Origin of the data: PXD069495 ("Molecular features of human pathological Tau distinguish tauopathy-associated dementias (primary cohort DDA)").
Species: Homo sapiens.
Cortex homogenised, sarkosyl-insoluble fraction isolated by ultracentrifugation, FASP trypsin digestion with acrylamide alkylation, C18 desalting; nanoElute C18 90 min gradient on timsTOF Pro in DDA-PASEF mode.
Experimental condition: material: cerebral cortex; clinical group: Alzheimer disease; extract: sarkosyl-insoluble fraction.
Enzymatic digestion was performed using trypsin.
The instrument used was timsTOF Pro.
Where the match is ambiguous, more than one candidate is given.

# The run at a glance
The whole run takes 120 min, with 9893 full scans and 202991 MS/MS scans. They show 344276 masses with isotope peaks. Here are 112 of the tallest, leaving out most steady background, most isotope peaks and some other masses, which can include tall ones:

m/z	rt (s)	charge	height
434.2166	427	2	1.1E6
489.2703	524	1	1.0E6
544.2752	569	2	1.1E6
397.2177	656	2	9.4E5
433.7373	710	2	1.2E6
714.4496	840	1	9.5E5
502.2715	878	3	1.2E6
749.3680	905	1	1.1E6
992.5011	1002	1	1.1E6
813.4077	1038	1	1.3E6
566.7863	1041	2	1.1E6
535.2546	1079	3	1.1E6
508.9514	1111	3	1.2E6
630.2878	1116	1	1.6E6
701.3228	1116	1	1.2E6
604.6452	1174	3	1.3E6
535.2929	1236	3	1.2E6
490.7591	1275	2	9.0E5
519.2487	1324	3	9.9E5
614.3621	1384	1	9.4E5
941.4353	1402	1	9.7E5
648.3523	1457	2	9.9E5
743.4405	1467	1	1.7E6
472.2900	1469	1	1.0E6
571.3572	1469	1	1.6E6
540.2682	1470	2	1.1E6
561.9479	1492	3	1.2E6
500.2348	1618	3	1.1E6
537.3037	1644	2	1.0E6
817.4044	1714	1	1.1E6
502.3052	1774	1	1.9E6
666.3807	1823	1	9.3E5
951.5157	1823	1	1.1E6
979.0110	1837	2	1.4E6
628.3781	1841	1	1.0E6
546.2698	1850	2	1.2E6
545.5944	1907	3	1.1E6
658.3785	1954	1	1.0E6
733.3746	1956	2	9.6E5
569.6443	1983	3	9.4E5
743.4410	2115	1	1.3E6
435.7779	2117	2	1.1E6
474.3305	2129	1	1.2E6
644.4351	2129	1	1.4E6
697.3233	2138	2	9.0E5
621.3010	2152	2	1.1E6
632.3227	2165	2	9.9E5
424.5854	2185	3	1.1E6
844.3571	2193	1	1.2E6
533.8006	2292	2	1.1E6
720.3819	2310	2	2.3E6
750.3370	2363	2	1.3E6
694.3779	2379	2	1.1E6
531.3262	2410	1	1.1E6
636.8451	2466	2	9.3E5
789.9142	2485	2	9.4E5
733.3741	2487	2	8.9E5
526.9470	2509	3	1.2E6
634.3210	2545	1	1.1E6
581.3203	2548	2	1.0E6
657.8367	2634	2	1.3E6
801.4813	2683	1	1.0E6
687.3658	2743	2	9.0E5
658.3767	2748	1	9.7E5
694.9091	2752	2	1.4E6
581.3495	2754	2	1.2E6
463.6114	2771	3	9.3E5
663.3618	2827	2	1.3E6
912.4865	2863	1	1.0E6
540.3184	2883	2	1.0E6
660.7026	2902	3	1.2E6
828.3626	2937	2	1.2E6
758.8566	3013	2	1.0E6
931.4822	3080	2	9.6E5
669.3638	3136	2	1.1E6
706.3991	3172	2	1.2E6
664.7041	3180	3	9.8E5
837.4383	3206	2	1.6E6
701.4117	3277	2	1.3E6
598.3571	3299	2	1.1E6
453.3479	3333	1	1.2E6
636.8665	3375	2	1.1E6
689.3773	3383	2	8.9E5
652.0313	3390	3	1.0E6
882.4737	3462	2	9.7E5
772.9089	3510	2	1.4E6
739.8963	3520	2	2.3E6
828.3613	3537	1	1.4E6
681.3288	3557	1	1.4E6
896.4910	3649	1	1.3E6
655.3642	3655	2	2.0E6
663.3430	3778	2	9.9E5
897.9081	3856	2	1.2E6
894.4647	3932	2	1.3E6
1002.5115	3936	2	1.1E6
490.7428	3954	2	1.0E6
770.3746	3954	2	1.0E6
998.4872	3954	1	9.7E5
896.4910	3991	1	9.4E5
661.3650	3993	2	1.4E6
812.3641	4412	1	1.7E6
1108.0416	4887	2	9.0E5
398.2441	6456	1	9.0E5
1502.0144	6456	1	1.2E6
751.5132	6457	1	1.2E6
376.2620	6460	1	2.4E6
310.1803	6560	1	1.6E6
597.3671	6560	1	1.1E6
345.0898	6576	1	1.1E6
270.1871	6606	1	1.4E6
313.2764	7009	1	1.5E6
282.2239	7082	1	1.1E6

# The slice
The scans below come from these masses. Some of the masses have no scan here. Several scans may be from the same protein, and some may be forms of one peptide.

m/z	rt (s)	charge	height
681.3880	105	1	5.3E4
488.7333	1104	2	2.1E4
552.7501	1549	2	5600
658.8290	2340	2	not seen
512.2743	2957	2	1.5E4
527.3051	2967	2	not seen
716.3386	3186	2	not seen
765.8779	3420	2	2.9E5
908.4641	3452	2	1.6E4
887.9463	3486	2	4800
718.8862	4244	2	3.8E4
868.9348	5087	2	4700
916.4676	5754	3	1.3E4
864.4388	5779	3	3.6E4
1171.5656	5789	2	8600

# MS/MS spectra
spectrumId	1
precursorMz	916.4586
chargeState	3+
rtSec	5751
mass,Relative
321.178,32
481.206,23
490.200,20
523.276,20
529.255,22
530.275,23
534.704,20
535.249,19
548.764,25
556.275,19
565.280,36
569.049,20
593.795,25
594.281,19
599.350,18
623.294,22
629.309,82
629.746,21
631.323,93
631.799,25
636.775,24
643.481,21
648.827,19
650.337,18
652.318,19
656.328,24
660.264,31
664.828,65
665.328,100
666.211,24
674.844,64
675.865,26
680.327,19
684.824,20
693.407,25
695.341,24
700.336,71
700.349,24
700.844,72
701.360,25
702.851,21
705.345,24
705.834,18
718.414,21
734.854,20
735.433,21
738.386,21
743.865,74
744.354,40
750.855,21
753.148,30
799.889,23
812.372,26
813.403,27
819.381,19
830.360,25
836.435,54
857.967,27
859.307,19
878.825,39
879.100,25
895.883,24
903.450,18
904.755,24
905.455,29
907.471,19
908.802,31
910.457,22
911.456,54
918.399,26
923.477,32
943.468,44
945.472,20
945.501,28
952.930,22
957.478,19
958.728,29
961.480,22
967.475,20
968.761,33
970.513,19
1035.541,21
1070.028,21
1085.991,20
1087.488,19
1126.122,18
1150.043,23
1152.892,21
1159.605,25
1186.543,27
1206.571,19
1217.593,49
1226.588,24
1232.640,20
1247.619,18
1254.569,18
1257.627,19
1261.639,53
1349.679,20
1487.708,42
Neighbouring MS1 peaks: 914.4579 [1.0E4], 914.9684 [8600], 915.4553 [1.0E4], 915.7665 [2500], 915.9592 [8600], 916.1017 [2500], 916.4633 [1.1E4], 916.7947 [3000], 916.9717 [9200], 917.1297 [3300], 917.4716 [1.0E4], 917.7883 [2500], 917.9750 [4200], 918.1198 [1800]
Peptide candidates: {"RLSLESEGAGEGAAASPELSALEEAFR": 0.90}
Protein: Tubulin polymerization-promoting protein (TPPP, O94811)
Marked peaks: 556.275 b11-H2O 2+, 565.280 b11 2+, 593.795 b12 2+, 599.350 b5, 629.309 b13 2+, 631.323 y11 2+, 664.828 b14 2+, 665.328 b14 2+ isotope, 674.844 y12 2+, 700.349 b15 2+, 701.360 y13-H2O 2+, 734.854 b16-H2O 2+, 743.865 b16 2+, 910.457 precursor-H2O 3+, 943.468 b9, 1035.541 y9, 1257.627 b13, 1261.639 y11

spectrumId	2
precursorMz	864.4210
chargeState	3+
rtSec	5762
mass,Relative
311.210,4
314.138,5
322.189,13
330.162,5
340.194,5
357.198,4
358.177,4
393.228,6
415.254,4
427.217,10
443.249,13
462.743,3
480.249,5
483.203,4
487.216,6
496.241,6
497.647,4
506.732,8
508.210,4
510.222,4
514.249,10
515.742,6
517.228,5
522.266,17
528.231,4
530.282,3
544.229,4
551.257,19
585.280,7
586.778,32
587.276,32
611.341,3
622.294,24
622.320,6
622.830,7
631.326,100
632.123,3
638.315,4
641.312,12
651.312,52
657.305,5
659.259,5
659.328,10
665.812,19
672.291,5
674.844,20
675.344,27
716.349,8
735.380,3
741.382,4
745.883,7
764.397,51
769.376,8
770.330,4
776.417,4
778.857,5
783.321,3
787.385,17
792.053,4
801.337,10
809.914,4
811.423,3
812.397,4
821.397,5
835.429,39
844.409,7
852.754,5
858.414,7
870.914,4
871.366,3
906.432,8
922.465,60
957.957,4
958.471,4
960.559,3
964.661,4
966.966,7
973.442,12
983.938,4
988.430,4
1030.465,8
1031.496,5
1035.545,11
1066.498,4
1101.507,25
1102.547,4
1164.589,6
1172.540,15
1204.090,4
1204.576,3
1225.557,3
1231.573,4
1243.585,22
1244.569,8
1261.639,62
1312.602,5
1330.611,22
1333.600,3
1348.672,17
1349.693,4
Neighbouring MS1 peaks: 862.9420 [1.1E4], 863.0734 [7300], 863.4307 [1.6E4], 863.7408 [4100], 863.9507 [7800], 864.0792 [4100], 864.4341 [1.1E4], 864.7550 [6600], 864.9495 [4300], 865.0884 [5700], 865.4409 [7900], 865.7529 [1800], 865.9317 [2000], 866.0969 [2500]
Relative to scan 1, the neutral mass is about 156.11 Da lighter. Shared peaks include that scan's y9, y11, y11 2+ and y12 2+. Moved by the same mass: that scan's b13 to 1101.507 (b12 here).
Peptide candidates: {"LSLESEGAGEGAAASPELSALEEAFR": 0.99}
Protein: Tubulin polymerization-promoting protein (TPPP, O94811)
Marked peaks: 314.138 internal SPE, 322.189 y2, 393.228 y3, 415.254 a4, 427.217 internal SPEL, 443.249 b4, 522.266 y4, 530.282 b5, 611.341 internal PELSAL, 622.320 y11-H2O 2+, 631.326 y11 2+, 641.312 b6-H2O, 651.312 y5, 659.328 b6, 674.844 y12 2+, 675.344 y12 2+ isotope, 716.349 b7, 745.883 y14 2+, 764.397 y6, 769.376 b8-H2O, 787.385 b8, 809.914 y16 2+, 835.429 y7, 844.409 b9, 858.414 precursor-H2O 3+, 922.465 y8, 957.957 y20-H2O 2+, 958.471 y20-NH3 2+, 966.966 y20 2+, 973.442 b10, 1030.465 b11, 1031.496 y21 2+, 1035.545 y9, 1066.498 y22-NH3 2+, 1101.507 b12, 1164.589 y10, 1172.540 b13, 1225.557 b14-H2O, 1243.585 b14, 1261.639 y11, 1312.602 b15-H2O, 1330.611 b15, 1348.672 y12

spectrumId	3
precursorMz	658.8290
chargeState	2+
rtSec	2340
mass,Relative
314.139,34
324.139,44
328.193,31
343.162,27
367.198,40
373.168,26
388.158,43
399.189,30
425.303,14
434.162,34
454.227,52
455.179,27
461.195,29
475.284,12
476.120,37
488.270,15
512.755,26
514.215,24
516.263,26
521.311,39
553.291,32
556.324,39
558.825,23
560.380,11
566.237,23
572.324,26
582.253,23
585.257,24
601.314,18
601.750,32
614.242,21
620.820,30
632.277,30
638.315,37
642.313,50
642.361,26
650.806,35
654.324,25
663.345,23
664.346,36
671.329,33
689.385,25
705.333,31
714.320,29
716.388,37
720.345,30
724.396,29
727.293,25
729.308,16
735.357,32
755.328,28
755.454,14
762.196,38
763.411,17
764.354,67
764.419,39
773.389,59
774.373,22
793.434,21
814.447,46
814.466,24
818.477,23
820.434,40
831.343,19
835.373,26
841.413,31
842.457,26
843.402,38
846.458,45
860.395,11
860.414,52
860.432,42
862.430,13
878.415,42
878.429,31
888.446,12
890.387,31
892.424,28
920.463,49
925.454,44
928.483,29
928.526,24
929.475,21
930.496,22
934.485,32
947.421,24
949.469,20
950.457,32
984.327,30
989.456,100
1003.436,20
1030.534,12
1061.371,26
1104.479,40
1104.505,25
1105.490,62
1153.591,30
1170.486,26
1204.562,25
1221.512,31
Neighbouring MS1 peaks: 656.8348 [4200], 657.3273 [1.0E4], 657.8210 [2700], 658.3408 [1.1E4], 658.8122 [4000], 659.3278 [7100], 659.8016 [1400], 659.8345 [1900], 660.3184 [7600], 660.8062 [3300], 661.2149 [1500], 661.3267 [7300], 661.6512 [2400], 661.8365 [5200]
Peptide candidates: {"LVDESGYVSGYK": 0.99}
Protein: Tubulin polymerization-promoting protein (TPPP, O94811)
Marked peaks: 328.193 b3, 367.198 y3, 454.227 y4, 553.291 y5, 764.354 b7, 773.389 y7, 843.402 y8-NH3, 860.414 y8, 950.457 b9, 989.456 y9, 1104.479 y10

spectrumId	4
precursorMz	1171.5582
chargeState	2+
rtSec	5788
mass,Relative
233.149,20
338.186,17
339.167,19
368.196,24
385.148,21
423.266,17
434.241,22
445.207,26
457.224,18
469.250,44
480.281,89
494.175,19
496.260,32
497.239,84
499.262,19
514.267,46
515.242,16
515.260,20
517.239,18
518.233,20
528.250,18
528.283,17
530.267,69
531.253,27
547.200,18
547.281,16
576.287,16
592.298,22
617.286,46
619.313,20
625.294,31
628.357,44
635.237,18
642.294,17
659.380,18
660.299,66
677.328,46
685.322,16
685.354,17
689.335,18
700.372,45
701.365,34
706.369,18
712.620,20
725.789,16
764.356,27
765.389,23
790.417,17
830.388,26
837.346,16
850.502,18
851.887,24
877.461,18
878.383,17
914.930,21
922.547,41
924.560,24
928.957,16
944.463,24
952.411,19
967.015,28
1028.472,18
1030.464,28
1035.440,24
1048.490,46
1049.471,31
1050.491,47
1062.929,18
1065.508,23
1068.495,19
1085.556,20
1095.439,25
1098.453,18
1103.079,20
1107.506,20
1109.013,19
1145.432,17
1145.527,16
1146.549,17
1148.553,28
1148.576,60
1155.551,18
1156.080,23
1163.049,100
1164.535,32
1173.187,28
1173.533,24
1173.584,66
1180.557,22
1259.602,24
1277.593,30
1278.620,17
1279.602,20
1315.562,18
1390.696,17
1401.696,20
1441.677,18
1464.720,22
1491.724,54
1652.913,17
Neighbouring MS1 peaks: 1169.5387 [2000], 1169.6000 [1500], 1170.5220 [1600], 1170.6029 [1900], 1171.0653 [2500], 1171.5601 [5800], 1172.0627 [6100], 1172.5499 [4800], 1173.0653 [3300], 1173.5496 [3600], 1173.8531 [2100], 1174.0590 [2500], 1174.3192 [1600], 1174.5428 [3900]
Peptide candidates: {"QSANLYC[Propionamide]TLEVDSFGYFVSK": 0.99}
Protein: Active breakpoint cluster region-related protein (ABR, Q12979)
Marked peaks: 480.281 y4, 496.260 b5-H2O, 497.239 b5-NH3, 514.267 b5, 660.299 b6-NH3, 677.328 b6, 700.372 y6, 914.930 y15 2+, 952.411 b8, 1028.472 y17 2+, 1048.490 b9-NH3, 1065.508 b9, 1107.506 y19 2+, 1148.553 y10, 1163.049 precursor-NH3 2+, 1259.602 y11-H2O, 1277.593 y11, 1390.696 y12, 1491.724 y13

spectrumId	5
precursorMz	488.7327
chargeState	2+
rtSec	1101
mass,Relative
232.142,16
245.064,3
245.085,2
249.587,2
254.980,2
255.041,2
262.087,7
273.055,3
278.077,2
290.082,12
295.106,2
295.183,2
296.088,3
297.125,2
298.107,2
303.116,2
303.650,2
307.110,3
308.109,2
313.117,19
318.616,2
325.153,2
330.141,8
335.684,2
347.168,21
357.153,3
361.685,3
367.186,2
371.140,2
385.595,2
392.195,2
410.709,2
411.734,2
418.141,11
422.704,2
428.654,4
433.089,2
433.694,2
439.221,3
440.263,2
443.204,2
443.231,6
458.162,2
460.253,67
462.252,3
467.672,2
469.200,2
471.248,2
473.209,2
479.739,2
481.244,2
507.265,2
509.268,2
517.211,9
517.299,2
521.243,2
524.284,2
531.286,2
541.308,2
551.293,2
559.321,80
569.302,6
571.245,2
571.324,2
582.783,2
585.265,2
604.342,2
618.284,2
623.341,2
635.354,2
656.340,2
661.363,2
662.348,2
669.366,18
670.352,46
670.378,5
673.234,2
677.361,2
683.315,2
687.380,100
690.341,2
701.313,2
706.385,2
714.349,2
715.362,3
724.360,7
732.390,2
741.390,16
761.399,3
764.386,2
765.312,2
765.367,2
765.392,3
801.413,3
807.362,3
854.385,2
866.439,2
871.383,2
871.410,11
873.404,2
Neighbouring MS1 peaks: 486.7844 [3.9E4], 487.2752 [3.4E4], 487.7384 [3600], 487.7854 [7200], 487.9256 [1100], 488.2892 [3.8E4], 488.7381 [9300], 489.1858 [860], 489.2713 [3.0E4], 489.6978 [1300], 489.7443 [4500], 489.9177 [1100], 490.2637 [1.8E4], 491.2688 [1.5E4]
Peptide candidates: {"DC[Propionamide]QVIDGR": 0.99}
Protein: Tubulin polymerization-promoting protein (TPPP, O94811)
Marked peaks: 232.142 y2, 262.087 a2, 290.082 b2, 303.116 internal C[Propionamide]Q, 330.141 y3-NH3, 335.684 y6-NH3 2+, 347.168 y3, 418.141 b3, 422.704 y7-NH3 2+, 443.231 y4-NH3, 460.253 y4, 517.211 b4, 541.308 y5-H2O, 559.321 y5, 669.366 y6-H2O, 670.352 y6-NH3, 687.380 y6

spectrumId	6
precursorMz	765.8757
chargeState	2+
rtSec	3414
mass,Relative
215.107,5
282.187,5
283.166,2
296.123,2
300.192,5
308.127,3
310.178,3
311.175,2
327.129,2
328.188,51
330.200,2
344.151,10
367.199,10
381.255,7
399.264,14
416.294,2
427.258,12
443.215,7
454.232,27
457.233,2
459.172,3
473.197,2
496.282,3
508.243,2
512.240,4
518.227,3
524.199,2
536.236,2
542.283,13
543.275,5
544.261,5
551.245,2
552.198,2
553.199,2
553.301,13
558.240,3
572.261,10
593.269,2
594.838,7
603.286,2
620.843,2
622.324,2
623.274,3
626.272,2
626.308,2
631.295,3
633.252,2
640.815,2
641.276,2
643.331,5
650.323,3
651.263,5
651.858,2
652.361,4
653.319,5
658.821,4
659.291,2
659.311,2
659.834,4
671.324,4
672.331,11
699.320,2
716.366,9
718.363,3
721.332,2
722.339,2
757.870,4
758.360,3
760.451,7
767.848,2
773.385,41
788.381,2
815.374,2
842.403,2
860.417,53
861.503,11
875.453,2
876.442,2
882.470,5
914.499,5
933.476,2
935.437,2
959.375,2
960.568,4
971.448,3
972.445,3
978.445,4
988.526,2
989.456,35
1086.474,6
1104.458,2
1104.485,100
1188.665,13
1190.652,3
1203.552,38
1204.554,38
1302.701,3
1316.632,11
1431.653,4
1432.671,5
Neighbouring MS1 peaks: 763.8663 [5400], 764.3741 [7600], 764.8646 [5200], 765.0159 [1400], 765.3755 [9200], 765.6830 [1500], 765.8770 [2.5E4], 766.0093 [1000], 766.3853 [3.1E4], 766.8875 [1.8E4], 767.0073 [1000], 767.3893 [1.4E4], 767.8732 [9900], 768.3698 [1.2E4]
Relative to scan 3, the neutral mass is about 214.09 Da heavier. The peaks in common include scan 3's y3, y4, y5, y7, y8, y9 and y10. Shifted by that mass: that scan's b3 to 542.283 (b5 here), b7 to 978.445 (b9 here).
Peptide candidates: {"VDLVDESGYVSGYK": 0.99}
Protein: Tubulin polymerization-promoting protein (TPPP, O94811)
Marked peaks: 215.107 b2, 300.192 a3, 308.127 internal SGY, 310.178 y2, 328.188 b3, 367.199 y3, 399.264 a4, 427.258 b4, 443.215 internal DLVD, 454.232 y4, 457.233 internal LVDE, 542.283 b5, 553.301 y5, 593.269 y11-H2O 2+, 643.331 a6, 653.319 b6-H2O, 658.821 y12 2+, 671.324 b6, 716.366 y6, 758.360 b7, 773.385 y7, 815.374 b8, 842.403 y8-H2O, 860.417 y8, 971.448 y9-H2O, 972.445 y9-NH3, 978.445 b9, 989.456 y9, 1086.474 y10-H2O, 1104.485 y10, 1203.552 y11, 1204.554 y11 isotope, 1316.632 y12, 1431.653 y13

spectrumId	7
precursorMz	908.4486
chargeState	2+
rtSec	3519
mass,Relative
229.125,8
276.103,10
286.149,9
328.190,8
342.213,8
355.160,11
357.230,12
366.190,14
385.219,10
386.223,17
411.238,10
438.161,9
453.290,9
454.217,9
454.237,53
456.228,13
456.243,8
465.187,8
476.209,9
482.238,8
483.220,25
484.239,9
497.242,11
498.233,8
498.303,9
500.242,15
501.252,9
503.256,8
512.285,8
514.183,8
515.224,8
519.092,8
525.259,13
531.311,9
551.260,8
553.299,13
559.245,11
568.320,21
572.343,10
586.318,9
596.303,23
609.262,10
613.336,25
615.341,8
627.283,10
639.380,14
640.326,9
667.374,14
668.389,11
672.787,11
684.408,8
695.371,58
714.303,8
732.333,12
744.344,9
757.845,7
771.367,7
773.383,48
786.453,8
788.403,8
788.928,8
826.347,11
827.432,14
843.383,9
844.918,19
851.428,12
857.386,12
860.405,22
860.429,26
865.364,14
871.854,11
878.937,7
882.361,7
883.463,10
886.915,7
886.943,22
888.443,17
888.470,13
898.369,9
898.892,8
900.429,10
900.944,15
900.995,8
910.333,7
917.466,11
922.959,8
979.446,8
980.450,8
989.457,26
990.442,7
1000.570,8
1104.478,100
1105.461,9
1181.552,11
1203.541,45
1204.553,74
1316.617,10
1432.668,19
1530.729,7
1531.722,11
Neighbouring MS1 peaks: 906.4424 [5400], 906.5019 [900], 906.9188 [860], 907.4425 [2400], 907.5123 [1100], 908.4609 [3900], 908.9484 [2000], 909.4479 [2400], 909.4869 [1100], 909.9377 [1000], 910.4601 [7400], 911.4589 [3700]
Relative to scan 6, the neutral mass is about 285.15 Da heavier. The peaks in common include scan 6's y4, y5, y7, y8, y9, y10, y11 and y12. Shifted by that mass: that scan's b2 to 500.242 (b5 here), b3 to 613.336 (b6 here), b5 to 827.432 (b8 here).
Peptide candidates: {"AGR[Deamidated]VDLVDESGYVSGYK": 0.90}
Protein: Tubulin polymerization-promoting protein (TPPP, O94811)
Marked peaks: 286.149 b3, 385.219 b4, 454.237 y4, 482.238 b5-H2O, 483.220 b5-NH3, 500.242 b5, 553.299 y5, 596.303 b6-NH3, 613.336 b6, 695.371 b7-NH3, 773.383 y7, 827.432 b8, 843.383 y8-NH3, 860.405 y8, 989.457 y9, 1104.478 y10, 1203.541 y11, 1316.617 y12, 1432.668 b14-NH3, 1530.729 y14, 1531.722 y14 isotope

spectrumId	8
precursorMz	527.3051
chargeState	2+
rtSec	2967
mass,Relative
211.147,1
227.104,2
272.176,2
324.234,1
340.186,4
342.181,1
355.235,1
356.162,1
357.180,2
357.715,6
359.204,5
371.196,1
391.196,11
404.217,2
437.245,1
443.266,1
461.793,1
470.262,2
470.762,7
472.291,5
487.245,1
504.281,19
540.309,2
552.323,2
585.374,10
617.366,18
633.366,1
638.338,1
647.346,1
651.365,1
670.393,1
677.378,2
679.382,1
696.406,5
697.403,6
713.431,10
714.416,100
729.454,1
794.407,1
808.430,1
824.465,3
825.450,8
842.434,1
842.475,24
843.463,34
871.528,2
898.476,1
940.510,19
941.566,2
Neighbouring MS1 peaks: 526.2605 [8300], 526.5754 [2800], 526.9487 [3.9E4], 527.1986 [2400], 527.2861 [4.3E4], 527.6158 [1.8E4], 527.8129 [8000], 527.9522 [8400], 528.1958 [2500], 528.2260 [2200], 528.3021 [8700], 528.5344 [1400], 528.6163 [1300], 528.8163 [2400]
Peptide candidates: {"LPEPLLTDR": 0.99}
Protein: Active breakpoint cluster region-related protein (ABR, Q12979)
Marked peaks: 211.147 b2, 227.104 internal PE, 340.186 b3, 357.715 y6 2+, 391.196 y3, 437.245 b4, 470.762 y8 2+, 487.245 y4-NH3, 504.281 y4, 540.309 internal PLLTD, 617.366 y5, 696.406 y6-H2O, 697.403 y6-NH3, 714.416 y6, 825.450 y7-H2O, 843.463 y7, 940.510 y8

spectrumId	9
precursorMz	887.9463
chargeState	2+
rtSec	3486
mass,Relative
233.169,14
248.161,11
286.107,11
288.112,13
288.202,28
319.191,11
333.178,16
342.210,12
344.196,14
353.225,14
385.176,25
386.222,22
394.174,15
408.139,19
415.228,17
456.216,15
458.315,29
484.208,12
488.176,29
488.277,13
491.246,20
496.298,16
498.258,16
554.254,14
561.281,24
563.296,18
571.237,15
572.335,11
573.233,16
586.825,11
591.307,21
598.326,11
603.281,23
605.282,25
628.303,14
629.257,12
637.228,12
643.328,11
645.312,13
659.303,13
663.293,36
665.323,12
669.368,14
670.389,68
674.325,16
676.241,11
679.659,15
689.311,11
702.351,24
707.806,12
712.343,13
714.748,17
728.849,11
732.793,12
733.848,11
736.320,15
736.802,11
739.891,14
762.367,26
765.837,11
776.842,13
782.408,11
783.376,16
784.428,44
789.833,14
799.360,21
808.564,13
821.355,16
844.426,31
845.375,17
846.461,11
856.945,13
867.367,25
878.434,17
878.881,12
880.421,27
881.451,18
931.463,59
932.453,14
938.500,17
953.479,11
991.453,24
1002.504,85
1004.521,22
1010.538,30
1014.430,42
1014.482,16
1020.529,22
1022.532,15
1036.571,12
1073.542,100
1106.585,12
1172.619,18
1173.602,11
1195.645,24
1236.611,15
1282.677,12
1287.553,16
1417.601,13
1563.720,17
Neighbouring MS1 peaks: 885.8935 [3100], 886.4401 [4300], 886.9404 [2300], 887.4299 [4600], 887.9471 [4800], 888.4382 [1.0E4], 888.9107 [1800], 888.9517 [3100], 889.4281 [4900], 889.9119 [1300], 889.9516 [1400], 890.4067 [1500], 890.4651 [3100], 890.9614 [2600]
Peptide candidates: {"LVTDC[Propionamide]VAAM[Oxidation]NPDAVLR": 0.99}
Protein: 3'(2'),5'-bisphosphate nucleotidase 1 (BPNT1, O95861)
Marked peaks: 288.202 y2, 458.315 y4, 603.281 b5, 665.323 y12-NH3 2+, 670.389 y6, 702.351 b6, 784.428 y7, 844.426 b8, 931.463 y8, 991.453 b9, 1002.504 y9, 1073.542 y10, 1172.619 y11

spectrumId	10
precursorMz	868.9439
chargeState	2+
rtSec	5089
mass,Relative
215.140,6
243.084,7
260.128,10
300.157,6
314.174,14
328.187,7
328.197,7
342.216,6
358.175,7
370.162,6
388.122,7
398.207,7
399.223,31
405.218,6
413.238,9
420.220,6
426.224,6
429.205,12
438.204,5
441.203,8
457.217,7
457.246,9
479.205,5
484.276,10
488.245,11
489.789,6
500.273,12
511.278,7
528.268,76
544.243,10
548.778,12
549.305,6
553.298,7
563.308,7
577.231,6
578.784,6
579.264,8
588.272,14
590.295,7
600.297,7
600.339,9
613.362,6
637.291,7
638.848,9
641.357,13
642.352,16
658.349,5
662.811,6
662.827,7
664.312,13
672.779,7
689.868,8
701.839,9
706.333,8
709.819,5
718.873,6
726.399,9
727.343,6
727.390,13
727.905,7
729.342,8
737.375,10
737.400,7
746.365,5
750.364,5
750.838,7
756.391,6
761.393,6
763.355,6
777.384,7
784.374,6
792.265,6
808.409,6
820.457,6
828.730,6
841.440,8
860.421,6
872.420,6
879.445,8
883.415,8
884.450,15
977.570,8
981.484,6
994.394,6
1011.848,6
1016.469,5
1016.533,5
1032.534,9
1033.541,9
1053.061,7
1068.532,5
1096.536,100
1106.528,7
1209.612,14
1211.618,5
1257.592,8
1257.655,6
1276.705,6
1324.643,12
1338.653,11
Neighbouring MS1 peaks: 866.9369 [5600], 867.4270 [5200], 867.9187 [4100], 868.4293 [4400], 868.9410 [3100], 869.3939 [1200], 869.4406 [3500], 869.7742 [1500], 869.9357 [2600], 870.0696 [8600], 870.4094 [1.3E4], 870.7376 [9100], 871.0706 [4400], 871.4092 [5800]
Peptide candidates: {"DVLAEIPDQLVSYM[Oxidation]K": 0.99}
Protein: Copine-5 (CPNE5, Q9HCH3)
Marked peaks: 328.187 b3, 399.223 b4, 413.238 internal VLAE, 457.217 y3, 500.273 a5, 528.268 b5, 544.243 y4, 548.778 y9 2+, 553.298 internal PDQLV, 641.357 b6, 756.391 y6, 820.457 y7-CH4SO, 860.421 precursor-NH3 2+, 884.450 y7, 981.484 b9, 1032.534 y9-CH4SO, 1033.541 y9-CH4SO isotope, 1096.536 y9, 1209.612 y10, 1338.653 y11

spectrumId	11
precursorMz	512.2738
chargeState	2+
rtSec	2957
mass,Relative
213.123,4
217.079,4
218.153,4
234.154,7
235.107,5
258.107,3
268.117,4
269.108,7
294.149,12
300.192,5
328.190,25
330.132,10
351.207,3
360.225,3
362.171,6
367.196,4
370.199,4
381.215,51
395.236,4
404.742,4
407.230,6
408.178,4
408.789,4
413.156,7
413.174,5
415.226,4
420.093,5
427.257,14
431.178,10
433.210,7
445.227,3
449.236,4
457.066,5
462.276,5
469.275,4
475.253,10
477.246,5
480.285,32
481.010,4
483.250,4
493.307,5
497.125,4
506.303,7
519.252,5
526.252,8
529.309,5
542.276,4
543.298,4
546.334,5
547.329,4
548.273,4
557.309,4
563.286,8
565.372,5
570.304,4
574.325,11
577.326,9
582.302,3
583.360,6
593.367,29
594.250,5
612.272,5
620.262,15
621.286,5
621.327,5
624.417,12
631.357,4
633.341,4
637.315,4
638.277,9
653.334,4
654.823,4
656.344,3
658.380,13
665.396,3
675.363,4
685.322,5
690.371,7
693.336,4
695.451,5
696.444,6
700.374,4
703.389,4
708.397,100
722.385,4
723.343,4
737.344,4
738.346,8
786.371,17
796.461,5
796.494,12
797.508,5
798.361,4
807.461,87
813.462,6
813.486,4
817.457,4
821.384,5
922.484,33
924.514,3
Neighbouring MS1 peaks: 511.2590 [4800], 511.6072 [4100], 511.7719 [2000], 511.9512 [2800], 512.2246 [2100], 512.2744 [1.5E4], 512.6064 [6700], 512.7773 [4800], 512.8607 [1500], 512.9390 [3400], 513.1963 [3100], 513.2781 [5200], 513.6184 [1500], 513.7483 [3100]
Peptide candidates: {"TDVDIVFSK": 0.99}
Protein: Tubulin polymerization-promoting protein (TPPP, O94811) (or a close relative)
Marked peaks: 217.079 b2, 235.107 internal FS, 328.190 internal VDI, 330.132 internal DVD, 381.215 y3, 395.236 y7-H2O 2+, 413.174 b4-H2O, 427.257 internal VDIV, 431.178 b4, 462.276 y4-H2O, 475.253 internal DIVF, 480.285 y4, 526.252 b5-H2O, 593.367 y5, 690.371 y6-H2O, 708.397 y6, 807.461 y7, 922.484 y8

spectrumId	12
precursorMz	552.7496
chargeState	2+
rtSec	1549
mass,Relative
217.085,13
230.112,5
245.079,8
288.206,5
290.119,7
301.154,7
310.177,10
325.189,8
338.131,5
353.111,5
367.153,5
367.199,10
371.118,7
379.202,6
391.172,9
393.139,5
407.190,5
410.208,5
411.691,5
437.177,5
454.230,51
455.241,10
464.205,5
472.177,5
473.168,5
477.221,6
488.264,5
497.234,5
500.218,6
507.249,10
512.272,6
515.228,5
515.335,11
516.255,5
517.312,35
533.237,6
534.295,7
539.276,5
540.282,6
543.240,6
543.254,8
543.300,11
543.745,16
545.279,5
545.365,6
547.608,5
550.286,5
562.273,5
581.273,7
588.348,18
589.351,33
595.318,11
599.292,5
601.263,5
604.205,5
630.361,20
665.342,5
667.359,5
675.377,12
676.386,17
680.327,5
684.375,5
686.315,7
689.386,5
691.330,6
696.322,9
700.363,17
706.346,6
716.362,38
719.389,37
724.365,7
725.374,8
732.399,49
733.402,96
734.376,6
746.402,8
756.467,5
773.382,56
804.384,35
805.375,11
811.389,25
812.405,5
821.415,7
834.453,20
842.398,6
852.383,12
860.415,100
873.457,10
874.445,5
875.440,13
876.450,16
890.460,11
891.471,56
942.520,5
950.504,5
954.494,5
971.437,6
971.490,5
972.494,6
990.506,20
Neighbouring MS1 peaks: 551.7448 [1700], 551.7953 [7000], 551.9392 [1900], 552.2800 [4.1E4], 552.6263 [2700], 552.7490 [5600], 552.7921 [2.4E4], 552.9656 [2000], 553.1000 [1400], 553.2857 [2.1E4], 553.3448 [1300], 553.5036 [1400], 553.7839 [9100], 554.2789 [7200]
Relative to scan 3, the neutral mass is about 212.16 Da lighter. The peaks in common include scan 3's y3, y4, y7 and y8.
Peptide candidates: {"DESGYVSGYK": 0.99}
Protein: Tubulin polymerization-promoting protein (TPPP, O94811)
Marked peaks: 217.085 a2, 245.079 b2, 310.177 y2, 367.199 y3, 371.118 b4-H2O, 407.190 internal SGYV, 454.230 y4, 543.745 precursor-H2O 2+, 716.362 y6, 773.382 y7, 842.398 y8-H2O, 860.415 y8, 971.437 y9-H2O

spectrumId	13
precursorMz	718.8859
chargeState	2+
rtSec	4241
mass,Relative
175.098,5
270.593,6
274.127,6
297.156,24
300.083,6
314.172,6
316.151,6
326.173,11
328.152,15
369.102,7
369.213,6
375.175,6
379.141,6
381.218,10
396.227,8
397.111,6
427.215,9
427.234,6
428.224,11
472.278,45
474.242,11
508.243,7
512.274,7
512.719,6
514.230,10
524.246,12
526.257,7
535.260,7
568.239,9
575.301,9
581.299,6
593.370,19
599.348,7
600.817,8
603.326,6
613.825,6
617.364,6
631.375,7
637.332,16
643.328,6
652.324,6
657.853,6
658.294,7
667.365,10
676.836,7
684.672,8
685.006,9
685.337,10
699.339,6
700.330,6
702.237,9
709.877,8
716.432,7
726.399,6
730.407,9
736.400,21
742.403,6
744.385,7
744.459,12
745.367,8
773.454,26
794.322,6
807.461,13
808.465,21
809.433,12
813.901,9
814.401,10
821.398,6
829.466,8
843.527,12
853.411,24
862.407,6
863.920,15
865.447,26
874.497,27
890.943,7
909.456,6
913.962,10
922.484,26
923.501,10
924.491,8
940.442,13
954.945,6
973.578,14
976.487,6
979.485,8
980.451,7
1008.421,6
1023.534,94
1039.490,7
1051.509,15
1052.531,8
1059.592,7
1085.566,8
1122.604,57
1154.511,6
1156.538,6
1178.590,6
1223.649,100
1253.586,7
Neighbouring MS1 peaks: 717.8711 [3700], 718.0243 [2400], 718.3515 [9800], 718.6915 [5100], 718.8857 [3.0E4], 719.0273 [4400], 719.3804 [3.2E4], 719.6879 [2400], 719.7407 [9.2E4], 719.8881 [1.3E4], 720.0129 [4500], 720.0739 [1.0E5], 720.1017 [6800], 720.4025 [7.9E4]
Against scan 11, this peptide measures about 413.22 Da heavier. Shared peaks include that scan's y3, y5, y7 and y8.
Peptide candidates: {"NVTVTDVDIVFSK": 0.99}
Protein: Tubulin polymerization-promoting protein (TPPP, O94811)
Marked peaks: 297.156 b3-H2O, 316.151 internal VTD, 381.218 y3, 396.227 b4-H2O, 512.274 y9 2+, 593.370 y5, 603.326 y11-H2O 2+, 709.877 precursor-H2O 2+, 807.461 y7, 922.484 y8, 1023.534 y9, 1122.604 y10, 1223.649 y11

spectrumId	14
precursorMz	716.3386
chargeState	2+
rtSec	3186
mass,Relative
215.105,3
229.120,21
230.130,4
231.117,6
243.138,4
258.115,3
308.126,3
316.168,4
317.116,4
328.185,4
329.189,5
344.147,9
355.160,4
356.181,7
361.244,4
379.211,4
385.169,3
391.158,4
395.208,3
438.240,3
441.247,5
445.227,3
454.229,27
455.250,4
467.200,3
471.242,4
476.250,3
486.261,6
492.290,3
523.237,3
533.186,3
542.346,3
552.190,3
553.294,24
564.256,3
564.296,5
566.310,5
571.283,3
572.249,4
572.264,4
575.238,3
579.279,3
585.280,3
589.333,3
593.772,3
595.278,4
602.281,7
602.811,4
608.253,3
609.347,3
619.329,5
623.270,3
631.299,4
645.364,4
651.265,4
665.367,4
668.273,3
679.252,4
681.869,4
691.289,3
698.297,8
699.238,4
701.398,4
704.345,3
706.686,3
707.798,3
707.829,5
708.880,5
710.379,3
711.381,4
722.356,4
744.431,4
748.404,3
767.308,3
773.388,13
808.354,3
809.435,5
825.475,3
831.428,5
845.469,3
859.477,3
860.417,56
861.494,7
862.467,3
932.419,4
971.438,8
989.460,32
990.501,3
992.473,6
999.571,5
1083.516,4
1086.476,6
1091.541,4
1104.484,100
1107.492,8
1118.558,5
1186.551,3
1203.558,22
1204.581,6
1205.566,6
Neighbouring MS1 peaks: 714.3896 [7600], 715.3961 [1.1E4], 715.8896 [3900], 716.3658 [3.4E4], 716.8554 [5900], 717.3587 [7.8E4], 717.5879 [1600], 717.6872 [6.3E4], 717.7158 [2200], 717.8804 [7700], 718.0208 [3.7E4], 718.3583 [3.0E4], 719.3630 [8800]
Relative to scan 6, this peptide measures about 99.07 Da lighter. Shared peaks include that scan's y4, y5, y7, y8, y9, y10 and y11. Moved by the same mass: that scan's b3 to 229.120 (b2 here), b4 to 328.185 (b3 here), b6 to 572.264 (b5 here).
Peptide candidates: {"DLVDESGYVSGYK": 0.99}
Protein: Tubulin polymerization-promoting protein (TPPP, O94811)
Marked peaks: 215.105 internal VD, 229.120 b2, 308.126 internal SGY, 328.185 b3, 344.147 internal VDE, 454.229 y4, 553.294 y5, 572.264 b5, 593.772 y11-NH3 2+, 602.281 y11 2+, 698.297 b7-H2O, 707.829 precursor-NH3 2+, 773.388 y7, 860.417 y8, 971.438 y9-H2O, 989.460 y9, 1086.476 y10-H2O, 1104.484 y10, 1203.558 y11

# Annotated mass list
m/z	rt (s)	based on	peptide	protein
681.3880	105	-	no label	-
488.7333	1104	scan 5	DC[Propionamide]QVIDGR	TPPP
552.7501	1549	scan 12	DESGYVSGYK	TPPP
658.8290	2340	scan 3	LVDESGYVSGYK	TPPP
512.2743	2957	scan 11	TDVDIVFSK	TPPP (or a close relative)
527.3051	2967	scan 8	LPEPLLTDR	ABR
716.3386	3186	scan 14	DLVDESGYVSGYK	TPPP
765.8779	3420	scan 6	VDLVDESGYVSGYK	TPPP
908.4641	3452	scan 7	AGR[Deamidated]VDLVDESGYVSGYK	TPPP
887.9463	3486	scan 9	LVTDC[Propionamide]VAAM[Oxidation]NPDAVLR	BPNT1
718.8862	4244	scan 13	NVTVTDVDIVFSK	TPPP
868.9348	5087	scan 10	DVLAEIPDQLVSYM[Oxidation]K	CPNE5
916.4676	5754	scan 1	RLSLESEGAGEGAAASPELSALEEAFR	TPPP
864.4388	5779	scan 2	LSLESEGAGEGAAASPELSALEEAFR	TPPP
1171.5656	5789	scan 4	QSANLYC[Propionamide]TLEVDSFGYFVSK	ABR

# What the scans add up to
- Scans 1, 2, 3, 5, 6, 7, 11, 12, 13 and 14: 10 peptides of Tubulin polymerization-promoting protein (TPPP, O94811). These scans cover residues 30-56, 82-102 and 190-206 of its 219 residues. 1 of the peptides could also come from a close relative.
- Scans 4 and 8: 2 peptides of Active breakpoint cluster region-related protein (ABR, Q12979). These scans cover residues 518-537 and 728-736 of its 859 residues.